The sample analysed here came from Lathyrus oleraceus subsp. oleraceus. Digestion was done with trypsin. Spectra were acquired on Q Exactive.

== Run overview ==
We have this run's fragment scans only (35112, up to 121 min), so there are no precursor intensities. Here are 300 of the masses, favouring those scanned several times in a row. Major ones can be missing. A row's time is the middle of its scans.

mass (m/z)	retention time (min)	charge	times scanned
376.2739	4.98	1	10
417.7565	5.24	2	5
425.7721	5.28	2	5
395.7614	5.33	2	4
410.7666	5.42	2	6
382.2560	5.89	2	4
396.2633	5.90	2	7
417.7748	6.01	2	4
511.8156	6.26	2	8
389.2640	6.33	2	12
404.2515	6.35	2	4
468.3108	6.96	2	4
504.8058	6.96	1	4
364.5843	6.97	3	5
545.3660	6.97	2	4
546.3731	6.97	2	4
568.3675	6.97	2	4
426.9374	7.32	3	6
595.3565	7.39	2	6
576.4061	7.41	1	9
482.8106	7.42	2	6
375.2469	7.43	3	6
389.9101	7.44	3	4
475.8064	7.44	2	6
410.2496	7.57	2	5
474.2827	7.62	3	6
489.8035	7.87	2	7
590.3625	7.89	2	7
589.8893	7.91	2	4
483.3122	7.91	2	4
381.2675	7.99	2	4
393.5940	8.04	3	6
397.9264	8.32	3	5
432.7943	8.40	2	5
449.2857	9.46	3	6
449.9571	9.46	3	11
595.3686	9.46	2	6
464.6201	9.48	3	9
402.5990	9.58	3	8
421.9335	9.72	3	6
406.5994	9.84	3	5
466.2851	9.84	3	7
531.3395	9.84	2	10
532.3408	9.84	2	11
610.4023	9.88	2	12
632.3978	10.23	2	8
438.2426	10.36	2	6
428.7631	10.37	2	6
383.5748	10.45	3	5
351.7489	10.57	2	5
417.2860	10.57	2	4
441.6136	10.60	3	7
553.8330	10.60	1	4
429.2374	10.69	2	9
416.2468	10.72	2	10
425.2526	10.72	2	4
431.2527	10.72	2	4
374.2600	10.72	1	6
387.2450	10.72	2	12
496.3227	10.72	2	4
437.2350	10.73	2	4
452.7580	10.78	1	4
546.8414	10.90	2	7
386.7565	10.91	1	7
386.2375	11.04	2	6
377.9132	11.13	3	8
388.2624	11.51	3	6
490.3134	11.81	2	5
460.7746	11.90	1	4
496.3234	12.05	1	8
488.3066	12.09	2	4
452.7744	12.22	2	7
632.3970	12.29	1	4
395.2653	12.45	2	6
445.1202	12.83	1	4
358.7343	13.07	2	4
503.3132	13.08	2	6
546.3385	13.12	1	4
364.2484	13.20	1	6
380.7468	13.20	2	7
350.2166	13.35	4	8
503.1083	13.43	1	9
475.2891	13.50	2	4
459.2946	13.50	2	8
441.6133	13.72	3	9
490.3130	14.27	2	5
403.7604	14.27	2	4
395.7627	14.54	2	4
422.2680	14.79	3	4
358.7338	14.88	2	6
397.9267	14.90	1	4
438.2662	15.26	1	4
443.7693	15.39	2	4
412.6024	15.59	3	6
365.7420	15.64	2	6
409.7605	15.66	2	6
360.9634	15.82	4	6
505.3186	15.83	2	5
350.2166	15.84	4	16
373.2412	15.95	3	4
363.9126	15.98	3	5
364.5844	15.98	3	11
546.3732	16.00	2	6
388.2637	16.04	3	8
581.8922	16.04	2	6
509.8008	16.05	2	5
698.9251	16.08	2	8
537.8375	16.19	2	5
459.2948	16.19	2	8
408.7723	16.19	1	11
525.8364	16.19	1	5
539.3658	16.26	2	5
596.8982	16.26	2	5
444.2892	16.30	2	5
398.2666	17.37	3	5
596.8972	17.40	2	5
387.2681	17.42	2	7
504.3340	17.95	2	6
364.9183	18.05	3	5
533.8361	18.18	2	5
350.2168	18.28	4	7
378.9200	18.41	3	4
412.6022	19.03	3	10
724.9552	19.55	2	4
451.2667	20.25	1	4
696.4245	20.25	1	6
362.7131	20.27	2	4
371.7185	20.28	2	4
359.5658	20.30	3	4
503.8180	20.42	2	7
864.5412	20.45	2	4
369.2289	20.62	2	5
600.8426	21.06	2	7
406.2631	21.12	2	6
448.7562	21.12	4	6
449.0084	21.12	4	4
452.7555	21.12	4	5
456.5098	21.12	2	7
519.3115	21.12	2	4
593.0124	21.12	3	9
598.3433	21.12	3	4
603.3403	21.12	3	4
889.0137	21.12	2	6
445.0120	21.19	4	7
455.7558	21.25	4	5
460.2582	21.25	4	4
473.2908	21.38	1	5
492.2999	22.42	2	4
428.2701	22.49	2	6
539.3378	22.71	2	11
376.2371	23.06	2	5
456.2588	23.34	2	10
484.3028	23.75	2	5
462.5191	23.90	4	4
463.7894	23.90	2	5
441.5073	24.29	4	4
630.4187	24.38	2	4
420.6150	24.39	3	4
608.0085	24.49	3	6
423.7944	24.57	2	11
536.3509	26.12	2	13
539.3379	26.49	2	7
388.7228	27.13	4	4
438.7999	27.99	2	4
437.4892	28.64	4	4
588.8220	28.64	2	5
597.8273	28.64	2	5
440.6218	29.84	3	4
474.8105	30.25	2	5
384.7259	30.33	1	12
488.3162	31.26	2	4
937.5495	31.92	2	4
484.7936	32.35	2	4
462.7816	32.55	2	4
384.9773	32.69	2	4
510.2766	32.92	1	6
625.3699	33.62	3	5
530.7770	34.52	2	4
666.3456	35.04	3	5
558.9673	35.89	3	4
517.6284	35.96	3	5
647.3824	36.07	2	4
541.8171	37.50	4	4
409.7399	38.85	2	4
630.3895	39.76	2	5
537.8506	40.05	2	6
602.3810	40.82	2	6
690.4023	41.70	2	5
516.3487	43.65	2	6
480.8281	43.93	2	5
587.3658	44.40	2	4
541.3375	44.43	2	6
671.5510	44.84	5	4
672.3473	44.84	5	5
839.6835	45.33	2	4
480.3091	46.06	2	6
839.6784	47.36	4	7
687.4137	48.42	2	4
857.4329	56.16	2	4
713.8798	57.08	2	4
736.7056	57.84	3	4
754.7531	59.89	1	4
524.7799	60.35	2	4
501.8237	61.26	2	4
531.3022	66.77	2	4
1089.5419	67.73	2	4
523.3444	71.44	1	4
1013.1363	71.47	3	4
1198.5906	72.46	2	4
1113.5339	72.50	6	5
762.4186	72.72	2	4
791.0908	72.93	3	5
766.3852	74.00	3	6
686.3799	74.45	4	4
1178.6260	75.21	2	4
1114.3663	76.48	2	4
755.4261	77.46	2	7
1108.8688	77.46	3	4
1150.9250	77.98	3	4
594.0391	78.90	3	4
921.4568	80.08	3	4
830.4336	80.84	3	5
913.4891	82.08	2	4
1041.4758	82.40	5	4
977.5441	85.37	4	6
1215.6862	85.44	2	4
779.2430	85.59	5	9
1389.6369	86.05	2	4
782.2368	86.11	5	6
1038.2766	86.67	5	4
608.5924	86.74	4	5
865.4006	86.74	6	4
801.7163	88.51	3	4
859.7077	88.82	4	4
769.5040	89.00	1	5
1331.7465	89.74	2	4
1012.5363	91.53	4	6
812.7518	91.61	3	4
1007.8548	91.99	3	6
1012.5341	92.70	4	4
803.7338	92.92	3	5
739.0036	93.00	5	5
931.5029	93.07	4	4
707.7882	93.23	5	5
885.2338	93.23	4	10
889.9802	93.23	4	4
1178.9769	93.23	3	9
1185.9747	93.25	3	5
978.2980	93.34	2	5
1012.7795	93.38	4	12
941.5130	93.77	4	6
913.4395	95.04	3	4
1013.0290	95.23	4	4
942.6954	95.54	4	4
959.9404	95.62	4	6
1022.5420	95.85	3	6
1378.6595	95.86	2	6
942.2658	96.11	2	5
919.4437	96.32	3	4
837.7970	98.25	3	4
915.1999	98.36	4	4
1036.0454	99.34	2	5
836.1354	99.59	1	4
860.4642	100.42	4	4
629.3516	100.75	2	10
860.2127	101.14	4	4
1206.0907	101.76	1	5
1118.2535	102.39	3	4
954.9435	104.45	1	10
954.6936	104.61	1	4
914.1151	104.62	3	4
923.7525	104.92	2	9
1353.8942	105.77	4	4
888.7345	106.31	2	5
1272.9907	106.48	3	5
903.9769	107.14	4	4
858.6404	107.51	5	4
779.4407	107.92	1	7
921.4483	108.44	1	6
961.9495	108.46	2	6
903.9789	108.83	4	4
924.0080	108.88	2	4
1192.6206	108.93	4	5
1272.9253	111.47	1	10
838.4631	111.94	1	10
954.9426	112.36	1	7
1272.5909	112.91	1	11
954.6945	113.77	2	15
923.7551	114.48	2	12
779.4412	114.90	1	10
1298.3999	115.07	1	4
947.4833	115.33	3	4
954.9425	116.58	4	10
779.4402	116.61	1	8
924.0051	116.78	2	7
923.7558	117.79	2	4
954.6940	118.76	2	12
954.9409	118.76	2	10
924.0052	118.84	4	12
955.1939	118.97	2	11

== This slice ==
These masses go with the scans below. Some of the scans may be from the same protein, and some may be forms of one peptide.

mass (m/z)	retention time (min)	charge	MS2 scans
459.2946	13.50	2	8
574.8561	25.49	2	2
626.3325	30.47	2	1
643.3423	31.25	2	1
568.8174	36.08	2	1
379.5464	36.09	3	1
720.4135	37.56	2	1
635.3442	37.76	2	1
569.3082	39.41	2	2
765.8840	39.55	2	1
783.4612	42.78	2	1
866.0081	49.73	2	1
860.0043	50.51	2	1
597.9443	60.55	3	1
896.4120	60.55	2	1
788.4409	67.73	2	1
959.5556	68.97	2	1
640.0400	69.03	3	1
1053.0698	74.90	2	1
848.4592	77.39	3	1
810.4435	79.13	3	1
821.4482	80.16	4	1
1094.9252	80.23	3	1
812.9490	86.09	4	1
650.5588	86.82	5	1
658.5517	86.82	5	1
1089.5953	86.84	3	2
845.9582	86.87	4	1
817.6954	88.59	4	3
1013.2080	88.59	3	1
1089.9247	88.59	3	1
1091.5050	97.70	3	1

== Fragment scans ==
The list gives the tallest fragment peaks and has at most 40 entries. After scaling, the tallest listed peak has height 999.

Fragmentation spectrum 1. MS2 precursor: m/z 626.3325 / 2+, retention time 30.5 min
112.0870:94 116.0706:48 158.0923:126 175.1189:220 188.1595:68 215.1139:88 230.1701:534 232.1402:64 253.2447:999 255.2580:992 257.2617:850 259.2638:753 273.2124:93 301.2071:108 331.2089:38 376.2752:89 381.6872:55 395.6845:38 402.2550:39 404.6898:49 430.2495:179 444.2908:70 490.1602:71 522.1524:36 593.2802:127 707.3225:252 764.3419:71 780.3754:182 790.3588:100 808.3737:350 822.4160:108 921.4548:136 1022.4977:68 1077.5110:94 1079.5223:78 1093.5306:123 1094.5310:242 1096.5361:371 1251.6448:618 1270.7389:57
Peak labels:
mz,ion
175.1189,y1
232.1402,y2
331.2089,y3
444.2908,y4
822.4160,y7
301.2071,b1
430.2495,b2
593.2802,b3
707.3225,b4
808.3737,b5
921.4548,b6
158.0923,y1-NH3
215.1139,y2-NH3
790.3588,b5-H2O
273.2124,a1
402.2550,a2
780.3754,a5
112.0870,immonium R-NH3
230.1701,whole tag
Potential peptides: {"[+229.1629]-AEM[+31.9898]NTLVGR": "high, 90%"}
Source protein: Cupin type-1 domain-containing protein (KIW84_032049, A0A9D4XTC5)

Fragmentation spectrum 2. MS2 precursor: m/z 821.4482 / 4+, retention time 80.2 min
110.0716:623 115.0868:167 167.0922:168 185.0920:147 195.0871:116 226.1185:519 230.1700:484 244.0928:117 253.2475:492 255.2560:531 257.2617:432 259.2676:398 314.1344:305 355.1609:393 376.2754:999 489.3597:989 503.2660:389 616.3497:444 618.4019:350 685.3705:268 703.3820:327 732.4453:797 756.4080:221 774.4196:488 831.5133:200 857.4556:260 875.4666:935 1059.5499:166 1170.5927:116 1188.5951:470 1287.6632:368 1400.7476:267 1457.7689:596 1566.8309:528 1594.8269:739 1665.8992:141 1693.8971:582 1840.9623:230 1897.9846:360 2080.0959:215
Peak labels:
mz,ion
376.2754,y1
489.3597,y2
618.4019,y3
732.4453,y4
831.5133,y5
503.2660,b3
616.3497,b4
703.3820,b5
774.4196,b6
875.4666,b7
1059.5499,b9
1188.5951,b10
1287.6632,b11
1400.7476,b12
1457.7689,b13
1594.8269,b14
1693.8971,b15
1840.9623,b16
1897.9846,b17
685.3705,b5-H2O
756.4080,b6-H2O
857.4556,b7-H2O
1170.5927,b10-H2O
2080.0959,b19-H2O
1566.8309,a14
1665.8992,a15
167.0922,internal GH-CO
185.0920,internal P[+15.9949]A
195.0871,internal GH
226.1185,internal PQ
244.0928,internal NE
314.1344,internal P[+15.9949]AE
355.1609,internal PQE
110.0716,immonium H
230.1700,whole tag
Potential peptides: {"[+229.1629]-DSAISATP[+15.9949]AEVLGHVFGLSPQEVNELK[+229.1629]": "moderate, 75%", "none of these": "very low, 25%"}
Source protein: Cupin type-1 domain-containing protein (KIW84_032049, A0A9D4XTC5), if the peptide is right

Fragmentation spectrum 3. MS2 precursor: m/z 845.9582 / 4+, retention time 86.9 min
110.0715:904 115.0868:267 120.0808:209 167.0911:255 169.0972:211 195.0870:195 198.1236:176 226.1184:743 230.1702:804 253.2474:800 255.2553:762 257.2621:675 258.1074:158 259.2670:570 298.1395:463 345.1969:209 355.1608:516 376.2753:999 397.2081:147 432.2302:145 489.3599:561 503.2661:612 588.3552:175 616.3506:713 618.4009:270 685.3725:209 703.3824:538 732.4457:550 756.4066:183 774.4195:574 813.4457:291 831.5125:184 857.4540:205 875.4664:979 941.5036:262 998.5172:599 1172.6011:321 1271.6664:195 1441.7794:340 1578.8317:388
Peak labels:
mz,ion
732.4457,y4
345.1969,b1
432.2302,b2
503.2661,b3
616.3506,b4
703.3824,b5
774.4195,b6
875.4664,b7
1172.6011,b10
1271.6664,b11
1441.7794,b13
1578.8317,b14
941.5036,b17^2+
685.3725,b5-H2O
756.4066,b6-H2O
857.4540,b7-H2O
588.3552,a4
167.0911,internal GH-CO
169.0972,internal PA
195.0870,internal GH
198.1236,internal PQ-CO
226.1184,internal PQ
258.1074,internal QE
298.1395,internal PAE
355.1608,internal PQE
397.2081,internal PAEV
110.0715,immonium H
120.0808,immonium F
230.1702,whole tag
Potential peptides: {"[+229.1629]-DSAISATPAEVLGHVFGLSPQEVNELK[+229.1629]N": "high, 90%"}
Source protein: Cupin type-1 domain-containing protein (KIW84_032049, A0A9D4XTC5)

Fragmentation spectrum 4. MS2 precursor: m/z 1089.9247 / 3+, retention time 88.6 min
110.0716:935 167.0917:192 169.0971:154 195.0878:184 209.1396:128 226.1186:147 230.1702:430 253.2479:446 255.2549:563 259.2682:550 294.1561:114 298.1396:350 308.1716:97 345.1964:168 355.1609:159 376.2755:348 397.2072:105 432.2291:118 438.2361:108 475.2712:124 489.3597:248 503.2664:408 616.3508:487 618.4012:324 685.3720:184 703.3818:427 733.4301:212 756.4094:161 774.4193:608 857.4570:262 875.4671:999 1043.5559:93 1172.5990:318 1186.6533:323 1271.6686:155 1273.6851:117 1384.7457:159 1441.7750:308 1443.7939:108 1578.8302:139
Against scan 3, this peptide measures about 113.05 Da lighter. The peaks in common include scan 3's b4, b5, b6, b7, b10, b11, b13 and b14.
Peak labels:
mz,ion
376.2755,y1
489.3597,y2
618.4012,y3
733.4301,y4
1186.6533,y8
1273.6851,y9
1443.7939,y11
345.1964,b1
432.2291,b2
503.2664,b3
616.3508,b4
703.3818,b5
774.4193,b6
875.4671,b7
1043.5559,b9
1172.5990,b10
1271.6686,b11
1384.7457,b12
1441.7750,b13
1578.8302,b14
685.3720,b5-H2O
756.4094,b6-H2O
857.4570,b7-H2O
475.2712,a3
167.0917,internal GH-CO
169.0971,internal PA
195.0878,internal GH
226.1186,internal PQ
294.1561,internal GHV
298.1396,internal PAE
308.1716,internal LGH
355.1609,internal PQE
397.2072,internal PAEV
110.0716,immonium H
230.1702,whole tag
Potential peptides: {"[+229.1629]-DSAISATPAEVLGHVFGLSPQEVN[+0.9840]ELK[+229.1629]": "very high, 98%"}
Source protein: Cupin type-1 domain-containing protein (KIW84_032049, A0A9D4XTC5)

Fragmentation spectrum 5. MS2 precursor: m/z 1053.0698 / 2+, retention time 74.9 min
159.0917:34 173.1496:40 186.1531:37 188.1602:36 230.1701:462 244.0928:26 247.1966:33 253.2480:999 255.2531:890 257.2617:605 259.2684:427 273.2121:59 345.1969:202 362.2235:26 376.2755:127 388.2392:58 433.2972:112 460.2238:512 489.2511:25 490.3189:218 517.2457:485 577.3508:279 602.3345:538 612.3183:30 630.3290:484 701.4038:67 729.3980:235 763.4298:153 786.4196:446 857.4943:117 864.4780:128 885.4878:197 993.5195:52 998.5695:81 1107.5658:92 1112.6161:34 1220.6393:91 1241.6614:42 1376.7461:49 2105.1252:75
Peak labels:
mz,ion
376.2755,y1
433.2972,y2
490.3189,y3
577.3508,y4
763.4298,y5
864.4780,y6
993.5195,y7
1107.5658,y8
1220.6393,y9
1376.7461,y11
345.1969,b1
460.2238,b2
517.2457,b3
630.3290,b4
729.3980,b5
786.4196,b6
885.4878,b7
998.5695,b8
1112.6161,b9
1241.6614,b10
612.3183,b4-H2O
489.2511,a3
602.3345,a4
701.4038,a5
857.4943,a7
2105.1252,p
244.0928,internal NE
159.0917,immonium W
230.1701,whole tag
Potential peptides: {"[+229.1629]-DDGIVGVLNETWSGGK[+229.1629]": "very high, 99%"}
Source protein: Lipocalin/cytosolic fatty-acid binding domain-containing protein (KIW84_040233, A0A9D4X6I8)

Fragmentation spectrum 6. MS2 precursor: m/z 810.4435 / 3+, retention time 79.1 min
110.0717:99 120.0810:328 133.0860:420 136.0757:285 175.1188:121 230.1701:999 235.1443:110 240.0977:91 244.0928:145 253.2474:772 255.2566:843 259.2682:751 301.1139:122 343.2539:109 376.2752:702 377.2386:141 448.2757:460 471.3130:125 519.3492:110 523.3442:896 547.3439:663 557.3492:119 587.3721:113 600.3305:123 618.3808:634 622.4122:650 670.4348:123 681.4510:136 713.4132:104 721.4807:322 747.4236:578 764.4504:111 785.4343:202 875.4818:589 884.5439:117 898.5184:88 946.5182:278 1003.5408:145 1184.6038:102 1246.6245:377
Peak labels:
mz,ion
376.2752,y1
523.3442,y2
622.4122,y3
721.4807,y4
884.5439,y5
377.2386,b1
448.2757,b2
547.3439,b3
618.3808,b4
747.4236,b5
875.4818,b6
946.5182,b7
1003.5408,b8
1246.6245,b10
519.3492,a3
244.0928,internal NE
301.1139,internal GNE
120.0810,immonium F
136.0757,immonium Y
230.1701,whole tag
Potential peptides: {"[+229.1629]-FAVAEQAGNEGLEYVVFK[+229.1629]": "very high, 99%"}
Source protein: Cupin type-1 domain-containing protein (KIW84_032049, A0A9D4XTC5)

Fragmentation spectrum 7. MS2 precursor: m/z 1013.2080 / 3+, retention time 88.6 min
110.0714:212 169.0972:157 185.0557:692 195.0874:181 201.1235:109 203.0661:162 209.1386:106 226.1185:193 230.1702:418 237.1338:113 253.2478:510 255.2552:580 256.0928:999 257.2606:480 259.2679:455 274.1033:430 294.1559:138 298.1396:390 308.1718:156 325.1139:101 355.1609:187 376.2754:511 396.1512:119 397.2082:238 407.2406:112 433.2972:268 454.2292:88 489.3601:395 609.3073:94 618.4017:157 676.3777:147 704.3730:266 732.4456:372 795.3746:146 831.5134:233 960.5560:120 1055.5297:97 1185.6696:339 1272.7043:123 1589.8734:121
Compared with scan 4, this peptide measures about 230.15 Da lighter. The peaks in common include scan 4's y1, y2 and y3.
Peak labels:
mz,ion
376.2754,y1
489.3601,y2
618.4017,y3
732.4456,y4
831.5134,y5
960.5560,y6
1185.6696,y8
1272.7043,y9
1589.8734,y12
203.0661,b2
274.1033,b3
185.0557,b2-H2O
256.0928,b3-H2O
169.0972,internal PA
195.0874,internal GH
201.1235,internal IS
209.1386,internal HV-CO
226.1185,internal PQ
237.1338,internal HV
294.1559,internal GHV
298.1396,internal PAE
308.1718,internal LGH
355.1609,internal PQE
397.2082,internal PAEV
407.2406,internal VLGH
454.2292,internal PQEV
110.0714,immonium H
230.1702,whole tag
Potential peptides: {"DSAISATPAEVLGHVFGLSPQEVNELK[+229.1629]": "high, 90%"}
Source protein: Cupin type-1 domain-containing protein (KIW84_032049, A0A9D4XTC5)

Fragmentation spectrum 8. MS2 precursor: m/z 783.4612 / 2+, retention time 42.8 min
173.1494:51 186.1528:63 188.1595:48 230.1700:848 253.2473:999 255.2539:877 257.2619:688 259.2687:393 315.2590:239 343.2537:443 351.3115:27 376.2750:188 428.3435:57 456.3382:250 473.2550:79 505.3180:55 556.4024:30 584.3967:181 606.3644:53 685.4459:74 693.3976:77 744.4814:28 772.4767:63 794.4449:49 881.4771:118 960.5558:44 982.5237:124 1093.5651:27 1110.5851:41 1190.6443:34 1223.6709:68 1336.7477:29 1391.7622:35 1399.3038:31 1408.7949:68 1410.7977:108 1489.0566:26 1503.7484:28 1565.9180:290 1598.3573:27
Peak labels:
mz,ion
376.2750,y1
505.3180,y2
606.3644,y3
693.3976,y4
794.4449,y5
881.4771,y6
982.5237,y7
1110.5851,y8
1223.6709,y9
343.2537,b1
456.3382,b2
584.3967,b3
685.4459,b4
772.4767,b5
960.5558,b7
1190.6443,b9
1093.5651,y8-NH3
315.2590,a1
428.3435,a2
556.4024,a3
744.4814,a5
1565.9180,p
230.1700,whole tag
Potential peptides: {"[+229.1629]-LLQTSTSTEK[+229.1629]": "very high, 99%"}
Source protein: Proteasome subunit alpha type (KIW84_024936, A0A9D4YI37)

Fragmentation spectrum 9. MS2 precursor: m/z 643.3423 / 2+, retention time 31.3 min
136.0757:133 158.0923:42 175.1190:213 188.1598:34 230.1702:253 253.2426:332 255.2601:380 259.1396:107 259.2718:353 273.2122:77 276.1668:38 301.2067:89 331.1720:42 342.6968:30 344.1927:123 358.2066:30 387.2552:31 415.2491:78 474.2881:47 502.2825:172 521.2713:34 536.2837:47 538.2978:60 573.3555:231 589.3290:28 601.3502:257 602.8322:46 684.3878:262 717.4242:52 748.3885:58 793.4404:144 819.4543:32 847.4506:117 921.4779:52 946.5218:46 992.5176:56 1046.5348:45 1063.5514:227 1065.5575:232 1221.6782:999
Peak labels:
mz,ion
175.1190,y1
276.1668,y2
538.2978,y4
301.2067,b1
415.2491,b2
502.2825,b3
601.3502,b4
748.3885,b5
158.0923,y1-NH3
259.1396,y2-NH3
358.2066,y3-NH3
521.2713,y4-NH3
921.4779,y8-CH4SO
684.3878,b5-CH4SO
847.4506,b6-CH4SO
946.5218,b7-CH4SO
273.2122,a1
387.2552,a2
474.2881,a3
573.3555,a4
136.0757,immonium Y
230.1702,whole tag
Potential peptides: {"[+229.1629]-ANSVM[+15.9949]YVTR": "very high, 99%"}
Source protein: Cupin type-1 domain-containing protein (KIW84_032049, A0A9D4XTC5)

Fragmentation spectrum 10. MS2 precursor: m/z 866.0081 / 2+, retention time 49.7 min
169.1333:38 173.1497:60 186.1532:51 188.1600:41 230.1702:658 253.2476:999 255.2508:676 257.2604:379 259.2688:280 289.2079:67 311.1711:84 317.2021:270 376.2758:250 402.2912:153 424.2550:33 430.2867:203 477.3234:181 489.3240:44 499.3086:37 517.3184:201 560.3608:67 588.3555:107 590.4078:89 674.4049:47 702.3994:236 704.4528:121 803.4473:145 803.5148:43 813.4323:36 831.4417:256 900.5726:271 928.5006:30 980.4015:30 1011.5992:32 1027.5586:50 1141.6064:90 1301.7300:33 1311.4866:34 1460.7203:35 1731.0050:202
Peak labels:
mz,ion
376.2758,y1
477.3234,y2
590.4078,y3
704.4528,y4
803.5148,y5
900.5726,y6
1301.7300,y10
317.2021,b1
430.2867,b2
517.3184,b3
588.3555,b4
702.3994,b5
831.4417,b6
928.5006,b7
1027.5586,b8
1141.6064,b9
1011.5992,y7-H2O
499.3086,b3-H2O
813.4323,b6-H2O
289.2079,a1
402.2912,a2
489.3240,a3
560.3608,a4
674.4049,a5
803.4473,a6
1731.0050,p
311.1711,internal PVN
424.2550,internal PVNL
230.1702,whole tag
Potential peptides: {"[+229.1629]-SISANEPVNLTK[+229.1629]": "very high, 99%"}
Source protein: Signal peptidase complex subunit 2 (KIW84_021167, A0A9D5B9L4)

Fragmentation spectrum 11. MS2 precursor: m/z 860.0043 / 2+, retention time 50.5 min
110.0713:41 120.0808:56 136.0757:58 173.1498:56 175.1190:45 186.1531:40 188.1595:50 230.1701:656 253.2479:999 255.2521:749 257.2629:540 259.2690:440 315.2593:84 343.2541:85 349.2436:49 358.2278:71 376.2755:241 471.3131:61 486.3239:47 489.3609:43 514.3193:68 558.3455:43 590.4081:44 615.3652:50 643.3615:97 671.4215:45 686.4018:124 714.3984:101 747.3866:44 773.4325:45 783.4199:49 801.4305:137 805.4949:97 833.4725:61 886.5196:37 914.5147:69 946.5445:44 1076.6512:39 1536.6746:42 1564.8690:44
Peak labels:
mz,ion
376.2755,y1
489.3609,y2
590.4081,y3
805.4949,y5
1076.6512,y8
343.2541,b1
514.3193,b3
643.3615,b4
714.3984,b5
801.4305,b6
914.5147,b7
783.4199,b6-H2O
315.2593,a1
486.3239,a3
615.3652,a4
686.4018,a5
773.4325,a6
886.5196,a7
230.1701,whole tag
Potential peptides: {"[+229.1629]-LGNEASISQTIK[+229.1629]": "very high, 99%"}
Source protein: DUF642 domain-containing protein (KIW84_055842, A0A9D4WXS4)

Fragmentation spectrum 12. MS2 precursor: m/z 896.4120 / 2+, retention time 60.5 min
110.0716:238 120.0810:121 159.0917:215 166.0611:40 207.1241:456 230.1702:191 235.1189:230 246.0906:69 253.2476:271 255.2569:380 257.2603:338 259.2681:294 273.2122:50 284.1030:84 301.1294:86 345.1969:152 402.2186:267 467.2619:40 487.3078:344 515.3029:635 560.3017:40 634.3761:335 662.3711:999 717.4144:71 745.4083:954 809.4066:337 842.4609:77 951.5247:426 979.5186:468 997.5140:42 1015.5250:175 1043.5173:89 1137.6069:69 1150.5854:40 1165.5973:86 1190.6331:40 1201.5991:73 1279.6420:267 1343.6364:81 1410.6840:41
Peak labels:
mz,ion
345.1969,b1
402.2186,b2
515.3029,b3
662.3711,b4
809.4066,b5
1043.5173,b7
1343.6364,b9
745.4083,b5-CH4SO
842.4609,b6-CH4SO
979.5186,b7-CH4SO
1165.5973,b8-CH4SO
1279.6420,b9-CH4SO
1410.6840,b10-CH4SO
487.3078,a3
634.3761,a4
1015.5250,a7
110.0716,immonium H
120.0810,immonium F
159.0917,immonium W
230.1702,whole tag
Potential peptides: {"[+229.1629]-DGIFM[+15.9949]PHWNMNAN": "very high, 99%"}
Source protein: Cupin type-1 domain-containing protein (KIW84_032049, A0A9D4XTC5)

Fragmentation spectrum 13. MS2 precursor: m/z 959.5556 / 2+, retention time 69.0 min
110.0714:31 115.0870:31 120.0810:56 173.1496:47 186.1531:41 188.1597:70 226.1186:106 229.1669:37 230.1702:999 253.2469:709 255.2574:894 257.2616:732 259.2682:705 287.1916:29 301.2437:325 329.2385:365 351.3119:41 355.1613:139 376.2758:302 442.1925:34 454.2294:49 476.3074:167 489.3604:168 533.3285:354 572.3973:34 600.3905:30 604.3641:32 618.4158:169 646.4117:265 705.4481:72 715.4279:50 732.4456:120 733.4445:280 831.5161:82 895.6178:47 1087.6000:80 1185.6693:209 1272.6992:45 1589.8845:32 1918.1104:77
Relative to scan 7, this peptide measures about 1119.51 Da lighter. Recurring here: that scan's y1, y2, y4, y5, y8, y9 and y12.
Peak labels:
mz,ion
376.2758,y1
489.3604,y2
732.4456,y4
831.5161,y5
1185.6693,y8
1272.6992,y9
1589.8845,y12
329.2385,b1
476.3074,b2
533.3285,b3
646.4117,b4
733.4445,b5
1087.6000,b8
600.3905,y3-H2O
715.4279,b5-H2O
301.2437,a1
618.4158,a4
705.4481,a5
1918.1104,p
355.1613,internal PQE
442.1925,internal SPQE
454.2294,internal PQEV
120.0810,immonium F
230.1702,whole tag
Potential peptides: {"[+229.1629]-VFGLSPQEVNELK[+229.1629]": "very high, 99%"}
Source protein: Cupin type-1 domain-containing protein (KIW84_032049, A0A9D4XTC5)

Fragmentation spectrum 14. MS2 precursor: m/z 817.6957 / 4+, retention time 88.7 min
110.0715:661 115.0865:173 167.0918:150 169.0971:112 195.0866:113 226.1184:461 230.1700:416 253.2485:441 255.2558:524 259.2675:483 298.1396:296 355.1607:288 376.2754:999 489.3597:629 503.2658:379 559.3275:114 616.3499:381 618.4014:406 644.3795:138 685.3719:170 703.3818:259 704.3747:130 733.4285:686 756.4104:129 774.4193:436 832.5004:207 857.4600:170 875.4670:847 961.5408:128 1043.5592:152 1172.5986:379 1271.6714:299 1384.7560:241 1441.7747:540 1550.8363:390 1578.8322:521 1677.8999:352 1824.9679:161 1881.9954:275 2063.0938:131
Same neutral mass as scan 4, in a different charge state and at about the same time. The peaks in common include that scan's b11, b12, b13, b14, y1, y2, y3 and y4.
Peak labels:
mz,ion
376.2754,y1
489.3597,y2
618.4014,y3
733.4285,y4
832.5004,y5
961.5408,y6
503.2658,b3
616.3499,b4
703.3818,b5
774.4193,b6
875.4670,b7
1043.5592,b9
1172.5986,b10
1271.6714,b11
1384.7560,b12
1441.7747,b13
1578.8322,b14
1677.8999,b15
1824.9679,b16
1881.9954,b17
685.3719,b5-H2O
756.4104,b6-H2O
857.4600,b7-H2O
1550.8363,a14
167.0918,internal GH-CO
169.0971,internal PA
195.0866,internal GH
226.1184,internal PQ
298.1396,internal PAE
355.1607,internal PQE
110.0715,immonium H
230.1700,whole tag
Potential peptides: {"[+229.1629]-DSAISATPAEVLGHVFGLSPQEVN[+0.9840]ELK[+229.1629]": "very high, 99%"}
Source protein: Cupin type-1 domain-containing protein (KIW84_032049, A0A9D4XTC5)

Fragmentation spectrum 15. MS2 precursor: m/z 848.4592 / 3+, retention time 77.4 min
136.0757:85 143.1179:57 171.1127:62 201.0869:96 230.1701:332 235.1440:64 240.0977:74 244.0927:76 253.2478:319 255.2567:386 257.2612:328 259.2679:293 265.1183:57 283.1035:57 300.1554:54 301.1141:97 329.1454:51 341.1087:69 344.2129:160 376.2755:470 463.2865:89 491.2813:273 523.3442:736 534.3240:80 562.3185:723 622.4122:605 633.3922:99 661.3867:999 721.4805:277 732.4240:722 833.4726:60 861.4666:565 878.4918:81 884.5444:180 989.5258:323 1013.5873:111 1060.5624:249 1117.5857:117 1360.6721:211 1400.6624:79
Compared with scan 6, this peptide measures about 114.05 Da heavier. Shared peaks include scan 6's y1, y2, y3, y4 and y5. Moved by the same mass: that scan's b1 to 491.2813 (b2 here), b2 to 562.3185 (b3 here), b3 to 661.3867 (b4 here), b4 to 732.4240 (b5 here), b5 to 861.4666 (b6 here).
Peak labels:
mz,ion
376.2755,y1
523.3442,y2
622.4122,y3
721.4805,y4
884.5444,y5
1013.5873,y6
344.2129,b1
491.2813,b2
562.3185,b3
661.3867,b4
732.4240,b5
861.4666,b6
989.5258,b7
1060.5624,b8
1117.5857,b9
1360.6721,b11
1400.6624,b12-NH3
463.2865,a2
534.3240,a3
633.3922,a4
833.4726,a6
143.1179,internal AV-CO
171.1127,internal AV
201.0869,internal AE
244.0927,internal NE
283.1035,internal GNE-H2O
300.1554,internal VAE
301.1141,internal GNE
329.1454,internal AEQ
136.0757,immonium Y
230.1701,whole tag
Potential peptides: {"[+229.1629]-NFAVAEQAGNEGLEYVVFK[+229.1629]": "very high, 99%"}
Source protein: Cupin type-1 domain-containing protein (KIW84_032049, A0A9D4XTC5)

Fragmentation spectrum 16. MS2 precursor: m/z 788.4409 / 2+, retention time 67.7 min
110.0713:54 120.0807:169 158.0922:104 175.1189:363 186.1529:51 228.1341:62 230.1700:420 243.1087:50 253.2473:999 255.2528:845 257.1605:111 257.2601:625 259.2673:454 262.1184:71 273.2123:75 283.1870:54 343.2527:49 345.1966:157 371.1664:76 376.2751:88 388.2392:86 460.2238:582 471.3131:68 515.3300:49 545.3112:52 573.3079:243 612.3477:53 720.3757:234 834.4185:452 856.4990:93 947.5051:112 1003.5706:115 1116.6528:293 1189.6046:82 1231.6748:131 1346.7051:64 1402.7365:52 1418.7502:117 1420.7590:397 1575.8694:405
Peak labels:
mz,ion
175.1189,y1
515.3300,y5
856.4990,y8
1003.5706,y9
1116.6528,y10
1231.6748,y11
345.1966,b1
460.2238,b2
573.3079,b3
720.3757,b4
834.4185,b5
947.5051,b6
1189.6046,b9
158.0922,y1-NH3
257.1605,y2-NH3
612.3477,y6-NH3
545.3112,a3
1575.8694,p
243.1087,internal NAG
120.0807,immonium F
230.1700,whole tag
Potential peptides: {"[+229.1629]-DDLFNINAGIVR": "very high, 99%"}
Source protein: malate dehydrogenase (nemdh, O81609)

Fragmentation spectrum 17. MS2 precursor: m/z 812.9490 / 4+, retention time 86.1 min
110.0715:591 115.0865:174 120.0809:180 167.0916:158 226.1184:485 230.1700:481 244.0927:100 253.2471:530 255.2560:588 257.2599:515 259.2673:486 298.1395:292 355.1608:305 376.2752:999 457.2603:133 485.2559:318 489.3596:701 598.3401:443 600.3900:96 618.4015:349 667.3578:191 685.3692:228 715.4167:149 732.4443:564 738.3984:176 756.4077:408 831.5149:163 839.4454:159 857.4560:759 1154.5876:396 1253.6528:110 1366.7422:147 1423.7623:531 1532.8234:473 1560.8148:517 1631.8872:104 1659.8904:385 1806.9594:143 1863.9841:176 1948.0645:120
Compared with scan 7, this peptide measures about 211.16 Da heavier. Recurring here: that scan's y1, y2, y3, y4 and y5. Shifted by that mass: scan 7's b3 to 485.2559.
Peak labels:
mz,ion
376.2752,y1
489.3596,y2
618.4015,y3
732.4443,y4
831.5149,y5
485.2559,b3
598.3401,b4
685.3692,b5
756.4077,b6
857.4560,b7
1154.5876,b10
1253.6528,b11
1366.7422,b12
1423.7623,b13
1560.8148,b14
1659.8904,b15
1806.9594,b16
1863.9841,b17
600.3900,y3-H2O
715.4167,y4-NH3
667.3578,b5-H2O
738.3984,b6-H2O
839.4454,b7-H2O
457.2603,a3
1532.8234,a14
1631.8872,a15
226.1184,internal PQ
244.0927,internal NE
298.1395,internal PAE
355.1608,internal PQE
110.0715,immonium H
120.0809,immonium F
230.1700,whole tag
Potential peptides: {"[+229.1629]-D[-18.0106]SAISATPAEVLGHVFGLSPQEVNELK[+229.1629]": "low, 55%", "[+229.1629]-DS[-18.0106]AISATPAEVLGHVFGLSPQEVNELK[+229.1629]": "very low, 30%"}
Localization is not certain.
Source protein: Cupin type-1 domain-containing protein (KIW84_032049, A0A9D4XTC5)

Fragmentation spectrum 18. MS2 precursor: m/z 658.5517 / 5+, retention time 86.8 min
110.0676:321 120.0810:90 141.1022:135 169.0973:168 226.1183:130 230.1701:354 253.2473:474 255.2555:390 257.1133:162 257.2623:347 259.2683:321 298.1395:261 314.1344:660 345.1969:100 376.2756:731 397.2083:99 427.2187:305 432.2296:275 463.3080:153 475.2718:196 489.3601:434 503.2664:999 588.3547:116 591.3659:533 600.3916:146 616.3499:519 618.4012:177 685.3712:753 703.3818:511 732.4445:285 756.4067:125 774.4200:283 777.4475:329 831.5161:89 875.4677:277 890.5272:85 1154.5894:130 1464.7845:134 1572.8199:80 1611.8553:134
Against scan 7, this peptide measures about 251.12 Da heavier. Shared peaks include that scan's y1, y2, y3, y4 and y5.
Peak labels:
mz,ion
376.2756,y1
489.3601,y2
618.4012,y3
732.4445,y4
831.5161,y5
1464.7845,y11
1611.8553,y12
345.1969,b1
432.2296,b2
503.2664,b3
616.3499,b4
703.3818,b5
774.4200,b6
875.4677,b7
600.3916,y3-H2O
685.3712,b5-H2O
756.4067,b6-H2O
1154.5894,b10-H2O
475.2718,a3
588.3547,a4
141.1022,internal PA-CO
169.0973,internal PA
226.1183,internal PQ
298.1395,internal PAE
397.2083,internal PAEV
120.0810,immonium F
230.1701,whole tag
Potential peptides: {"[+229.1629]-DSAISATPAEVLGHVFGLSPQEVNELK[+229.1629] + a sodium ion in place of a proton (+21.982 Da) (site open)": "high, 90%"}
Source protein: Cupin type-1 domain-containing protein (KIW84_032049, A0A9D4XTC5)

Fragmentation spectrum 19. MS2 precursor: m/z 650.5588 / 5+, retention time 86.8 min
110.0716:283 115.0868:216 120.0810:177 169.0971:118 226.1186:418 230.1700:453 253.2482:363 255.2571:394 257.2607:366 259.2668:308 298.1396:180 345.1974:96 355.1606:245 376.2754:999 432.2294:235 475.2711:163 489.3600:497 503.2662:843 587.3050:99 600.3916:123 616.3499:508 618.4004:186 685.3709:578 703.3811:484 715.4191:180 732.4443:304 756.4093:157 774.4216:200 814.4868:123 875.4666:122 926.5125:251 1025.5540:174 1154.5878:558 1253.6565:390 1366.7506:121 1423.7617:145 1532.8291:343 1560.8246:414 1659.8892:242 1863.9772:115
Peak labels: no assignments
Potential peptides: unknown

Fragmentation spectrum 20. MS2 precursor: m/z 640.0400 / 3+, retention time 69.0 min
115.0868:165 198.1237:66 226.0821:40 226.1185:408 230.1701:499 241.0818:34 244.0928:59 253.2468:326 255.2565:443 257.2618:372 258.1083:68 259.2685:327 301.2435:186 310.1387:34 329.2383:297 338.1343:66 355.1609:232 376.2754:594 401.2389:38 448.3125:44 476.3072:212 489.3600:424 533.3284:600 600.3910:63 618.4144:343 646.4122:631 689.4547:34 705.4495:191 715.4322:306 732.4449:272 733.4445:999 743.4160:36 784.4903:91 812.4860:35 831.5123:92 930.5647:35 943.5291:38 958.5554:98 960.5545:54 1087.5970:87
The same neutral mass as scan 13, at another charge and at about the same time. Recurring here: that scan's b3, b4, b5, b8, y1, y2, y4 and y5.
Peak labels:
mz,ion
376.2754,y1
489.3600,y2
732.4449,y4
831.5123,y5
960.5545,y6
329.2383,b1
476.3072,b2
533.3284,b3
646.4122,b4
733.4445,b5
958.5554,b7
1087.5970,b8
600.3910,y3-H2O
943.5291,y6-NH3
715.4322,b5-H2O
812.4860,b6-H2O
301.2435,a1
448.3125,a2
618.4144,a4
705.4495,a5
930.5647,a7
198.1237,internal PQ-CO
226.0821,internal NE-H2O
226.1185,internal PQ
244.0928,internal NE
258.1083,internal QE
355.1609,internal PQE
230.1701,whole tag
Potential peptides: {"[+229.1629]-VFGLSPQEVNELK[+229.1629]": "very high, 99%"}
Source protein: Cupin type-1 domain-containing protein (KIW84_032049, A0A9D4XTC5)

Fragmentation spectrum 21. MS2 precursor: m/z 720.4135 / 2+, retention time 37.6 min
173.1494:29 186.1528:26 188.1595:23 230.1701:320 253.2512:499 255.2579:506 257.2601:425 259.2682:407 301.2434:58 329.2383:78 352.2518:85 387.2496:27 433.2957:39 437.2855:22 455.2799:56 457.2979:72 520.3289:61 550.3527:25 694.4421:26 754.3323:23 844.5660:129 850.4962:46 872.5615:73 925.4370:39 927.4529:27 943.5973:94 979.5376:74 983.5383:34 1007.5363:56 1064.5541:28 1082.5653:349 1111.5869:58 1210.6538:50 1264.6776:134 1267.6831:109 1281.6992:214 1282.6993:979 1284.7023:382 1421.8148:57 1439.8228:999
Peak labels:
mz,ion
433.2957,y2
983.5383,y7
1111.5869,y8
329.2383,b1
457.2979,b2
1007.5363,b7
1064.5541,b8
301.2434,a1
979.5376,a7
1439.8228,p
230.1701,whole tag
Potential peptides: {"[+229.1629]-VQVVNSEGK[+229.1629] with a sodium ion in place of a proton (+21.982 Da); the site is not settled": "very low, 30%", "none of these": "moderate, 70%"}
Source protein: Cupin type-1 domain-containing protein (KIW84_032049, A0A9D4XTC5), if the peptide is right

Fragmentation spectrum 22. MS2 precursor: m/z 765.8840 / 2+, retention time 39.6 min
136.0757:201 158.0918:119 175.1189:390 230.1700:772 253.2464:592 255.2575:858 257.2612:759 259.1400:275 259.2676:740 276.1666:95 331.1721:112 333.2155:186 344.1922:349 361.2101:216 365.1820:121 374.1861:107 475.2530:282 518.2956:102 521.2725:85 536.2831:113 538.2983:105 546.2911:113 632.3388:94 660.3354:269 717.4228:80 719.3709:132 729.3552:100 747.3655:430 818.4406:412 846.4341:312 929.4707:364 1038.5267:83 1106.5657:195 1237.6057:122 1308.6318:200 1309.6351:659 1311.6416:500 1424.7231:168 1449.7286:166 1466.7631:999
Against scan 9, this peptide measures about 245.08 Da heavier. Shared peaks include that scan's y1, y2 and y4. Shifted by that mass: scan 9's b1 to 546.2911 (b3 here), b2 to 660.3354 (b4 here), b3 to 747.3655 (b5 here), b4 to 846.4341 (b6 here).
Peak labels:
mz,ion
175.1189,y1
276.1666,y2
538.2983,y4
361.2101,b1
475.2530,b2
546.2911,b3
660.3354,b4
747.3655,b5
846.4341,b6
158.0918,y1-NH3
259.1400,y2-NH3
521.2725,y4-NH3
1106.5657,y10-CH4SO
729.3552,b5-H2O
929.4707,b7-CH4SO
333.2155,a1
518.2956,a3
632.3388,a4
719.3709,a5
818.4406,a6
136.0757,immonium Y
230.1700,whole tag
Potential peptides: {"[+229.1629]-MNANSVM[+15.9949]YVTR": "very high, 99%"}
Source protein: Cupin type-1 domain-containing protein (KIW84_032049, A0A9D4XTC5)

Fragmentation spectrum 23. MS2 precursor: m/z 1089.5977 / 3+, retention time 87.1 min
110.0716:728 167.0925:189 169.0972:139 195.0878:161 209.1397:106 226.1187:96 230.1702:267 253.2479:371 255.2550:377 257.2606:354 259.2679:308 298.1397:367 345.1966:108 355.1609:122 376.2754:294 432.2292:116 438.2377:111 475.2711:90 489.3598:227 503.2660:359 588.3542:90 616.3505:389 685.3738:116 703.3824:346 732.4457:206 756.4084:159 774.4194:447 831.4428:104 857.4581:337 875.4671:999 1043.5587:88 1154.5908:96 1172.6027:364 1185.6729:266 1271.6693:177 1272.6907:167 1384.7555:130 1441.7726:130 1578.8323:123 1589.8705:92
Against scan 7, this peptide measures about 229.17 Da heavier. The peaks in common include scan 7's y1, y2, y4, y8, y9 and y12. Moved by the same mass: scan 7's b2 to 432.2292, b3 to 503.2660.
Peak labels:
mz,ion
376.2754,y1
489.3598,y2
732.4457,y4
1185.6729,y8
1272.6907,y9
1589.8705,y12
345.1966,b1
432.2292,b2
503.2660,b3
616.3505,b4
703.3824,b5
774.4194,b6
875.4671,b7
1043.5587,b9
1172.6027,b10
1271.6693,b11
1384.7555,b12
1441.7726,b13
1578.8323,b14
685.3738,b5-H2O
756.4084,b6-H2O
857.4581,b7-H2O
1154.5908,b10-H2O
475.2711,a3
588.3542,a4
167.0925,internal GH-CO
169.0972,internal PA
195.0878,internal GH
226.1187,internal PQ
298.1397,internal PAE
355.1609,internal PQE
110.0716,immonium H
230.1702,whole tag
Potential peptides: {"[+229.1629]-DSAISATPAEVLGHVFGLSPQEVNELK[+229.1629]": "very high, 99%"}
Source protein: Cupin type-1 domain-containing protein (KIW84_032049, A0A9D4XTC5)

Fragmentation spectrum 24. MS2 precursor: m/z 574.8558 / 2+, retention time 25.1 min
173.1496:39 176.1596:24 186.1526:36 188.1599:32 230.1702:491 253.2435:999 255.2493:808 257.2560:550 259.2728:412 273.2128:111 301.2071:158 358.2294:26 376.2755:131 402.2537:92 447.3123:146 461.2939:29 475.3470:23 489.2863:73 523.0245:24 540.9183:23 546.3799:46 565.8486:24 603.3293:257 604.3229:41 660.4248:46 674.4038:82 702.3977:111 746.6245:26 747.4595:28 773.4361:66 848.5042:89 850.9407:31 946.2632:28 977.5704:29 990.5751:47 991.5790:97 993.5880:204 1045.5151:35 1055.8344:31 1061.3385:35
Peak labels:
mz,ion
376.2755,y1
447.3123,y2
546.3799,y3
660.4248,y4
747.4595,y5
848.5042,y6
301.2071,b1
402.2537,b2
489.2863,b3
603.3293,b4
702.3977,b5
773.4361,b6
273.2128,a1
461.2939,a3
674.4038,a5
565.8486,p-H2O^2+
230.1702,whole tag
Potential peptides: {"[+229.1629]-ATSNVAK[+229.1629]": "very high, 99%"}
Source protein: DUF642 domain-containing protein (KIW84_055842, A0A9D4WXS4)

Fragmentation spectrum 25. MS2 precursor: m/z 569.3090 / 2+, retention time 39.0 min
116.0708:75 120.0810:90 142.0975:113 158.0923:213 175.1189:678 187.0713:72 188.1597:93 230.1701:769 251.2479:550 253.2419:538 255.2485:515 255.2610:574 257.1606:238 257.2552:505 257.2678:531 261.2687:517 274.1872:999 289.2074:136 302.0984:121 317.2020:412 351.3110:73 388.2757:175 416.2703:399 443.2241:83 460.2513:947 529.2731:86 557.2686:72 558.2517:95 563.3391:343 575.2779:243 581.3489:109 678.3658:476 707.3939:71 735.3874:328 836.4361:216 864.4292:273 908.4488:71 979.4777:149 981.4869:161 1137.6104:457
Peak labels:
mz,ion
175.1189,y1
274.1872,y2
460.2513,y4
575.2779,y5
317.2020,b1
416.2703,b2
563.3391,b3
678.3658,b4
735.3874,b5
864.4292,b6
158.0923,y1-NH3
257.1606,y2-NH3
443.2241,y4-NH3
557.2686,y5-H2O
558.2517,y5-NH3
289.2074,a1
388.2757,a2
707.3939,a5
836.4361,a6
1137.6104,p
187.0713,internal GE
302.0984,internal N[+0.9840]GE
120.0810,immonium F
230.1701,whole tag
Potential peptides: {"[+229.1629]-SVFN[+0.9840]GEVR": "very high, 99%"}
Source protein: Cupin type-1 domain-containing protein (KIW84_032049, A0A9D4XTC5)

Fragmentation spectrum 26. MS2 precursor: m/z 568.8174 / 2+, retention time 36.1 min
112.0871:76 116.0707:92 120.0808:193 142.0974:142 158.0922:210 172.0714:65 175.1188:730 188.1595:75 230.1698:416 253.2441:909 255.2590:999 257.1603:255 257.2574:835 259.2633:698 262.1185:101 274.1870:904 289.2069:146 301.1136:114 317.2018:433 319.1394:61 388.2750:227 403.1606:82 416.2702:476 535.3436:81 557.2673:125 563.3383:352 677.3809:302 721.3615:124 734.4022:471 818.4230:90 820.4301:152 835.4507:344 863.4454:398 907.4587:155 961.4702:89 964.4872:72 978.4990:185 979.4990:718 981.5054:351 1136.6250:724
Compared with scan 25, this peptide measures about 0.98 Da lighter. Shared peaks include that scan's b1, b2, b3, y1 and y2. Shifted by that mass: scan 25's b4 to 677.3809, b5 to 734.4022, b6 to 863.4454.
Peak labels:
mz,ion
175.1188,y1
274.1870,y2
721.3615,y6
820.4301,y7
317.2018,b1
416.2702,b2
563.3383,b3
677.3809,b4
734.4022,b5
863.4454,b6
158.0922,y1-NH3
257.1603,y2-NH3
557.2673,y5-NH3
289.2069,a1
388.2750,a2
535.3436,a3
835.4507,a6
1136.6250,p
172.0714,internal NG
262.1185,internal FN
301.1136,internal NGE
319.1394,internal FNG
112.0871,immonium R-NH3
120.0808,immonium F
230.1698,whole tag
Potential peptides: {"[+229.1629]-SVFNGEVR": "very high, 99%"}
Source protein: Cupin type-1 domain-containing protein (KIW84_032049, A0A9D4XTC5)

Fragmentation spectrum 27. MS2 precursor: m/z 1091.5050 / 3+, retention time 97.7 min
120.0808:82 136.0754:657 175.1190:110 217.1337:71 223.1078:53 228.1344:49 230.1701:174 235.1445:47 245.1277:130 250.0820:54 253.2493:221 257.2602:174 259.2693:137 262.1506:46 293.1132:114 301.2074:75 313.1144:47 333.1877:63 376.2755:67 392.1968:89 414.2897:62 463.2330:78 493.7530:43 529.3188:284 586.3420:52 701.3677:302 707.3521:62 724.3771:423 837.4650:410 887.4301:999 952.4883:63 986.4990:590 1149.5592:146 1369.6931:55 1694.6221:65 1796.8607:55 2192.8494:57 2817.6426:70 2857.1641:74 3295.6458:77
Peak labels:
mz,ion
175.1190,y1
262.1506,y2
333.1877,y3
724.3771,y6
837.4650,y7
952.4883,y8
301.2074,b1
414.2897,b2
529.3188,b3
586.3420,b4
701.3677,b5
887.4301,b7
986.4990,b8
1149.5592,b9
245.1277,y2-NH3
463.2330,y4-NH3
707.3521,y6-NH3
228.1344,internal VQ
293.1132,internal YE
392.1968,internal PFF
120.0808,immonium F
136.0754,immonium Y
230.1701,whole tag
Potential peptides: {"[+229.1629]-ALDGDADVYEC[+45.9877]SYVQSDLTDLPFFASR": "high, 90%"}
Source protein: malate dehydrogenase (nemdh, O81609)

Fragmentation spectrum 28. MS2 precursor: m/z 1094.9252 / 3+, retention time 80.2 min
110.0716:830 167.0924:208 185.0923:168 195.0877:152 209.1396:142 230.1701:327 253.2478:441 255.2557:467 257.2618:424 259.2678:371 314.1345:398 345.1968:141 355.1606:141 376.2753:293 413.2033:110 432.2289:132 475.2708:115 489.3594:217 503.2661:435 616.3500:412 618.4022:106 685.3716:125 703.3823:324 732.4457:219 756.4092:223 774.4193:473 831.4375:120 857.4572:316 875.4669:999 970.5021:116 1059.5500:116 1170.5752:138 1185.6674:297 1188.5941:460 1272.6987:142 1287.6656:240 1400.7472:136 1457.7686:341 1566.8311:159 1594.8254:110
Compared with scan 23, this peptide measures about 15.98 Da heavier. The peaks in common include scan 23's b5, b6, b7, y1, y2, y4, y8 and y9. Shifted by that mass: that scan's b9 to 1059.5500, b10 to 1188.5941, b11 to 1287.6656, b12 to 1400.7472, b13 to 1457.7686.
Peak labels:
mz,ion
376.2753,y1
489.3594,y2
618.4022,y3
732.4457,y4
1185.6674,y8
1272.6987,y9
345.1968,b1
432.2289,b2
503.2661,b3
616.3500,b4
703.3823,b5
774.4193,b6
875.4669,b7
1059.5500,b9
1188.5941,b10
1287.6656,b11
1400.7472,b12
1457.7686,b13
1594.8254,b14
685.3716,b5-H2O
756.4092,b6-H2O
857.4572,b7-H2O
970.5021,b8-H2O
1170.5752,b10-H2O
475.2708,a3
1566.8311,a14
167.0924,internal GH-CO
185.0923,internal P[+15.9949]A
195.0877,internal GH
314.1345,internal P[+15.9949]AE
355.1606,internal PQE
413.2033,internal P[+15.9949]AEV
110.0716,immonium H
230.1701,whole tag
Potential peptides: {"[+229.1629]-DSAISATP[+15.9949]AEVLGHVFGLSPQEVNELK[+229.1629]": "moderate, 75%", "none of these": "very low, 25%"}
Source protein: Cupin type-1 domain-containing protein (KIW84_032049, A0A9D4XTC5), if the peptide is right

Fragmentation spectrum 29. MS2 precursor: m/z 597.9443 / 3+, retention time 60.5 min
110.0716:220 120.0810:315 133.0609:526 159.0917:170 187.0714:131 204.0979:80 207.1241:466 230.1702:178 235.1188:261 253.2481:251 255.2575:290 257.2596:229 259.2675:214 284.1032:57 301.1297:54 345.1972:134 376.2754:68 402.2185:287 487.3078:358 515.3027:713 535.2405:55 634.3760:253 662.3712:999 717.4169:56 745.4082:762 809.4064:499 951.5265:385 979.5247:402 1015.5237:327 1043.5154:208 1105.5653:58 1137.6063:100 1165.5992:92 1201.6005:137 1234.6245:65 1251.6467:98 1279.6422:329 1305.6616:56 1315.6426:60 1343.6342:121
The same neutral mass as scan 12, at another charge and at about the same time. The peaks in common include scan 12's b1, b2, b3, b4, b5, b7 and b9.
Peak labels:
mz,ion
133.0609,y1
204.0979,y2
345.1972,b1
402.2185,b2
515.3027,b3
662.3712,b4
809.4064,b5
1043.5154,b7
1343.6342,b9
187.0714,y2-NH3
745.4082,b5-CH4SO
979.5247,b7-CH4SO
1165.5992,b8-CH4SO
1279.6422,b9-CH4SO
487.3078,a3
634.3760,a4
1015.5237,a7
1315.6426,a9
207.1241,internal PH-CO
235.1188,internal PH
301.1297,internal WN
535.2405,internal PHWN
110.0716,immonium H
120.0810,immonium F
159.0917,immonium W
230.1702,whole tag
Potential peptides: {"[+229.1629]-DGIFM[+15.9949]PHWNMNAN": "very high, 99%"}
Source protein: Cupin type-1 domain-containing protein (KIW84_032049, A0A9D4XTC5)

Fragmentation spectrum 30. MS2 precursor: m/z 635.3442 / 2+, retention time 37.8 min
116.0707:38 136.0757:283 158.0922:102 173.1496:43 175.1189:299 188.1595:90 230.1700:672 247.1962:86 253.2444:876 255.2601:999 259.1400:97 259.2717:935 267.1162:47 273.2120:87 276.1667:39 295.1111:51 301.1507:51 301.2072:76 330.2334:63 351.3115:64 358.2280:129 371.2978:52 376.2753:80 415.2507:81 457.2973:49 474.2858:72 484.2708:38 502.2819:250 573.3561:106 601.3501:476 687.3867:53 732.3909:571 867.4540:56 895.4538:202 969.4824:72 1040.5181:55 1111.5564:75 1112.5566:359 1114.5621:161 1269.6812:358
Compared with scan 9, this peptide measures about 16.00 Da lighter. Recurring here: scan 9's b1, b2, b3, b4, y1 and y2. Moved by the same mass: that scan's b5 to 732.3909.
Peak labels:
mz,ion
175.1189,y1
276.1667,y2
969.4824,y8
301.2072,b1
415.2507,b2
502.2819,b3
601.3501,b4
732.3909,b5
895.4538,b6
158.0922,y1-NH3
259.1400,y2-NH3
484.2708,b3-H2O
273.2120,a1
474.2858,a3
573.3561,a4
867.4540,a6
1269.6812,p
301.1507,internal NSV
136.0757,immonium Y
230.1700,whole tag
Potential peptides: {"[+229.1629]-ANSVMYVTR": "very high, 99%"}
Source protein: Cupin type-1 domain-containing protein (KIW84_032049, A0A9D4XTC5)

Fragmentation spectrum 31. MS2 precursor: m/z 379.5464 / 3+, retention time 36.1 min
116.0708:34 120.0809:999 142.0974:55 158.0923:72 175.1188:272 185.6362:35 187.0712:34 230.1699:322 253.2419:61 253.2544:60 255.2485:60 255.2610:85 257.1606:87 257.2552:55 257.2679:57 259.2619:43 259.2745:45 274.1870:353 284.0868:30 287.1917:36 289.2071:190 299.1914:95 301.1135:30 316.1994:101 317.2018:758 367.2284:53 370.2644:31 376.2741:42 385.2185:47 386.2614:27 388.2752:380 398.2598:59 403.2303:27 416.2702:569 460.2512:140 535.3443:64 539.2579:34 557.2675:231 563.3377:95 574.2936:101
The same neutral mass as scan 26, at another charge and at about the same time. Recurring here: that scan's b1, b2, b3, y1 and y2.
Peak labels:
mz,ion
175.1188,y1
274.1870,y2
403.2303,y3
460.2512,y4
574.2936,y5
317.2018,b1
416.2702,b2
563.3377,b3
158.0923,y1-NH3
257.1606,y2-NH3
385.2185,y3-H2O
557.2675,y5-NH3
398.2598,b2-H2O
289.2071,a1
388.2752,a2
535.3443,a3
187.0712,internal GE
301.1135,internal NGE
120.0809,immonium F
230.1699,whole tag
Potential peptides: {"[+229.1629]-SVFNGEVR": "very high, 99%"}
Source protein: Cupin type-1 domain-containing protein (KIW84_032049, A0A9D4XTC5)

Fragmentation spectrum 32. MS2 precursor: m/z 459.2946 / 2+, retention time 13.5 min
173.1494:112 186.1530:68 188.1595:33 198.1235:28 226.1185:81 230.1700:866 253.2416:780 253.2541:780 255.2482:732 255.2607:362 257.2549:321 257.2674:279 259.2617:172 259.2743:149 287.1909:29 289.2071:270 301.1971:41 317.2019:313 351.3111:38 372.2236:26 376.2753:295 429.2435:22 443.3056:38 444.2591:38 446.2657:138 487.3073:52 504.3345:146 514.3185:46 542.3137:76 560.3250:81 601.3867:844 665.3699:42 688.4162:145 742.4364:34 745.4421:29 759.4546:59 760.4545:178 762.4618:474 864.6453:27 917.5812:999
Peak labels: no assignments
Potential peptides: no confident match

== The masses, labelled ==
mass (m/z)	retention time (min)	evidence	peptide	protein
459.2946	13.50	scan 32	unlabelled	-
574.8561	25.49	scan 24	[+229.1629]-ATSNVAK[+229.1629]	DUF642 domain-containing protein (A0A9D4WXS4)
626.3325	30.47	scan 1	[+229.1629]-AEM[+31.9898]NTLVGR	Cupin type-1 domain-containing protein (A0A9D4XTC5)
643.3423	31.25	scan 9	[+229.1629]-ANSVM[+15.9949]YVTR	Cupin type-1 domain-containing protein (A0A9D4XTC5)
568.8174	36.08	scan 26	[+229.1629]-SVFNGEVR	Cupin type-1 domain-containing protein (A0A9D4XTC5)
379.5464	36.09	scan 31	[+229.1629]-SVFNGEVR	Cupin type-1 domain-containing protein (A0A9D4XTC5)
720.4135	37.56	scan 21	[+229.1629]-VQVVNSEGK[+229.1629], carrying a sodium ion in place of a proton (+21.982 Da) at an undetermined site (only a guess)	Cupin type-1 domain-containing protein (A0A9D4XTC5), if the peptide is right
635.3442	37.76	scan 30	[+229.1629]-ANSVMYVTR	Cupin type-1 domain-containing protein (A0A9D4XTC5)
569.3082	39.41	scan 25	[+229.1629]-SVFN[+0.9840]GEVR	Cupin type-1 domain-containing protein (A0A9D4XTC5)
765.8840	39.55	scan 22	[+229.1629]-MNANSVM[+15.9949]YVTR	Cupin type-1 domain-containing protein (A0A9D4XTC5)
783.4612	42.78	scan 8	[+229.1629]-LLQTSTSTEK[+229.1629]	Proteasome subunit alpha type (A0A9D4YI37)
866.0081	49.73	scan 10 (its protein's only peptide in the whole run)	[+229.1629]-SISANEPVNLTK[+229.1629]	Signal peptidase complex subunit 2 (A0A9D5B9L4) (rests on one peptide)
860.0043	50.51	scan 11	[+229.1629]-LGNEASISQTIK[+229.1629]	DUF642 domain-containing protein (A0A9D4WXS4)
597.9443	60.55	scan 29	[+229.1629]-DGIFM[+15.9949]PHWNMNAN	Cupin type-1 domain-containing protein (A0A9D4XTC5)
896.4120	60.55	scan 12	[+229.1629]-DGIFM[+15.9949]PHWNMNAN	Cupin type-1 domain-containing protein (A0A9D4XTC5)
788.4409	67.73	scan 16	[+229.1629]-DDLFNINAGIVR	nemdh
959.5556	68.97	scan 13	[+229.1629]-VFGLSPQEVNELK[+229.1629]	Cupin type-1 domain-containing protein (A0A9D4XTC5)
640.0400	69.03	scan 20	[+229.1629]-VFGLSPQEVNELK[+229.1629]	Cupin type-1 domain-containing protein (A0A9D4XTC5)
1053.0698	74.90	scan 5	[+229.1629]-DDGIVGVLNETWSGGK[+229.1629]	Lipocalin/cytosolic fatty-acid binding domain-containing protein (A0A9D4X6I8)
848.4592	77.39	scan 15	[+229.1629]-NFAVAEQAGNEGLEYVVFK[+229.1629]	Cupin type-1 domain-containing protein (A0A9D4XTC5)
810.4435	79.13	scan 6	[+229.1629]-FAVAEQAGNEGLEYVVFK[+229.1629]	Cupin type-1 domain-containing protein (A0A9D4XTC5)
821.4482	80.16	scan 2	[+229.1629]-DSAISATP[+15.9949]AEVLGHVFGLSPQEVNELK[+229.1629] (uncertain)	Cupin type-1 domain-containing protein (A0A9D4XTC5), if the peptide is right
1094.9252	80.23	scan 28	[+229.1629]-DSAISATP[+15.9949]AEVLGHVFGLSPQEVNELK[+229.1629] (uncertain)	Cupin type-1 domain-containing protein (A0A9D4XTC5), if the peptide is right
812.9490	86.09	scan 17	[+229.1629]-D[-18.0106]SAISATPAEVLGHVFGLSPQEVNELK[+229.1629] (site uncertain)	Cupin type-1 domain-containing protein (A0A9D4XTC5)
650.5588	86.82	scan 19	unlabelled	-
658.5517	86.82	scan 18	[+229.1629]-DSAISATPAEVLGHVFGLSPQEVNELK[+229.1629] and a sodium ion in place of a proton (+21.982 Da), position not fixed by the fragments	Cupin type-1 domain-containing protein (A0A9D4XTC5)
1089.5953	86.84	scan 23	[+229.1629]-DSAISATPAEVLGHVFGLSPQEVNELK[+229.1629]	Cupin type-1 domain-containing protein (A0A9D4XTC5)
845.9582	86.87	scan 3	[+229.1629]-DSAISATPAEVLGHVFGLSPQEVNELK[+229.1629]N	Cupin type-1 domain-containing protein (A0A9D4XTC5)
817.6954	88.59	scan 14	[+229.1629]-DSAISATPAEVLGHVFGLSPQEVN[+0.9840]ELK[+229.1629]	Cupin type-1 domain-containing protein (A0A9D4XTC5)
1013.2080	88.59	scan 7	DSAISATPAEVLGHVFGLSPQEVNELK[+229.1629]	Cupin type-1 domain-containing protein (A0A9D4XTC5)
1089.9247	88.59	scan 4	[+229.1629]-DSAISATPAEVLGHVFGLSPQEVN[+0.9840]ELK[+229.1629]	Cupin type-1 domain-containing protein (A0A9D4XTC5)
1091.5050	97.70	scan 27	[+229.1629]-ALDGDADVYEC[+45.9877]SYVQSDLTDLPFFASR	nemdh

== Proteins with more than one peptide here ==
- Scans 1, 3, 4, 6, 7, 9, 12, 13, 14, 15, 17, 18, 20, 22, 23, 25, 26, 29, 30 and 31: 10 peptides of Cupin type-1 domain-containing protein (KIW84_032049, A0A9D4XTC5). These scans cover residues 435-454, 468-475, 485-503 and 508-544 of its 566 residues. Scans 2, 21 and 28 may belong here too.
- Scans 11 and 24: 2 peptides of DUF642 domain-containing protein (KIW84_055842, A0A9D4WXS4). These scans cover residues 90-101 and 154-160 of its 366 residues.
- Scans 16 and 27: 2 peptides of malate dehydrogenase (nemdh, O81609). These scans cover residues 166-177 and 320-346 of its 398 residues.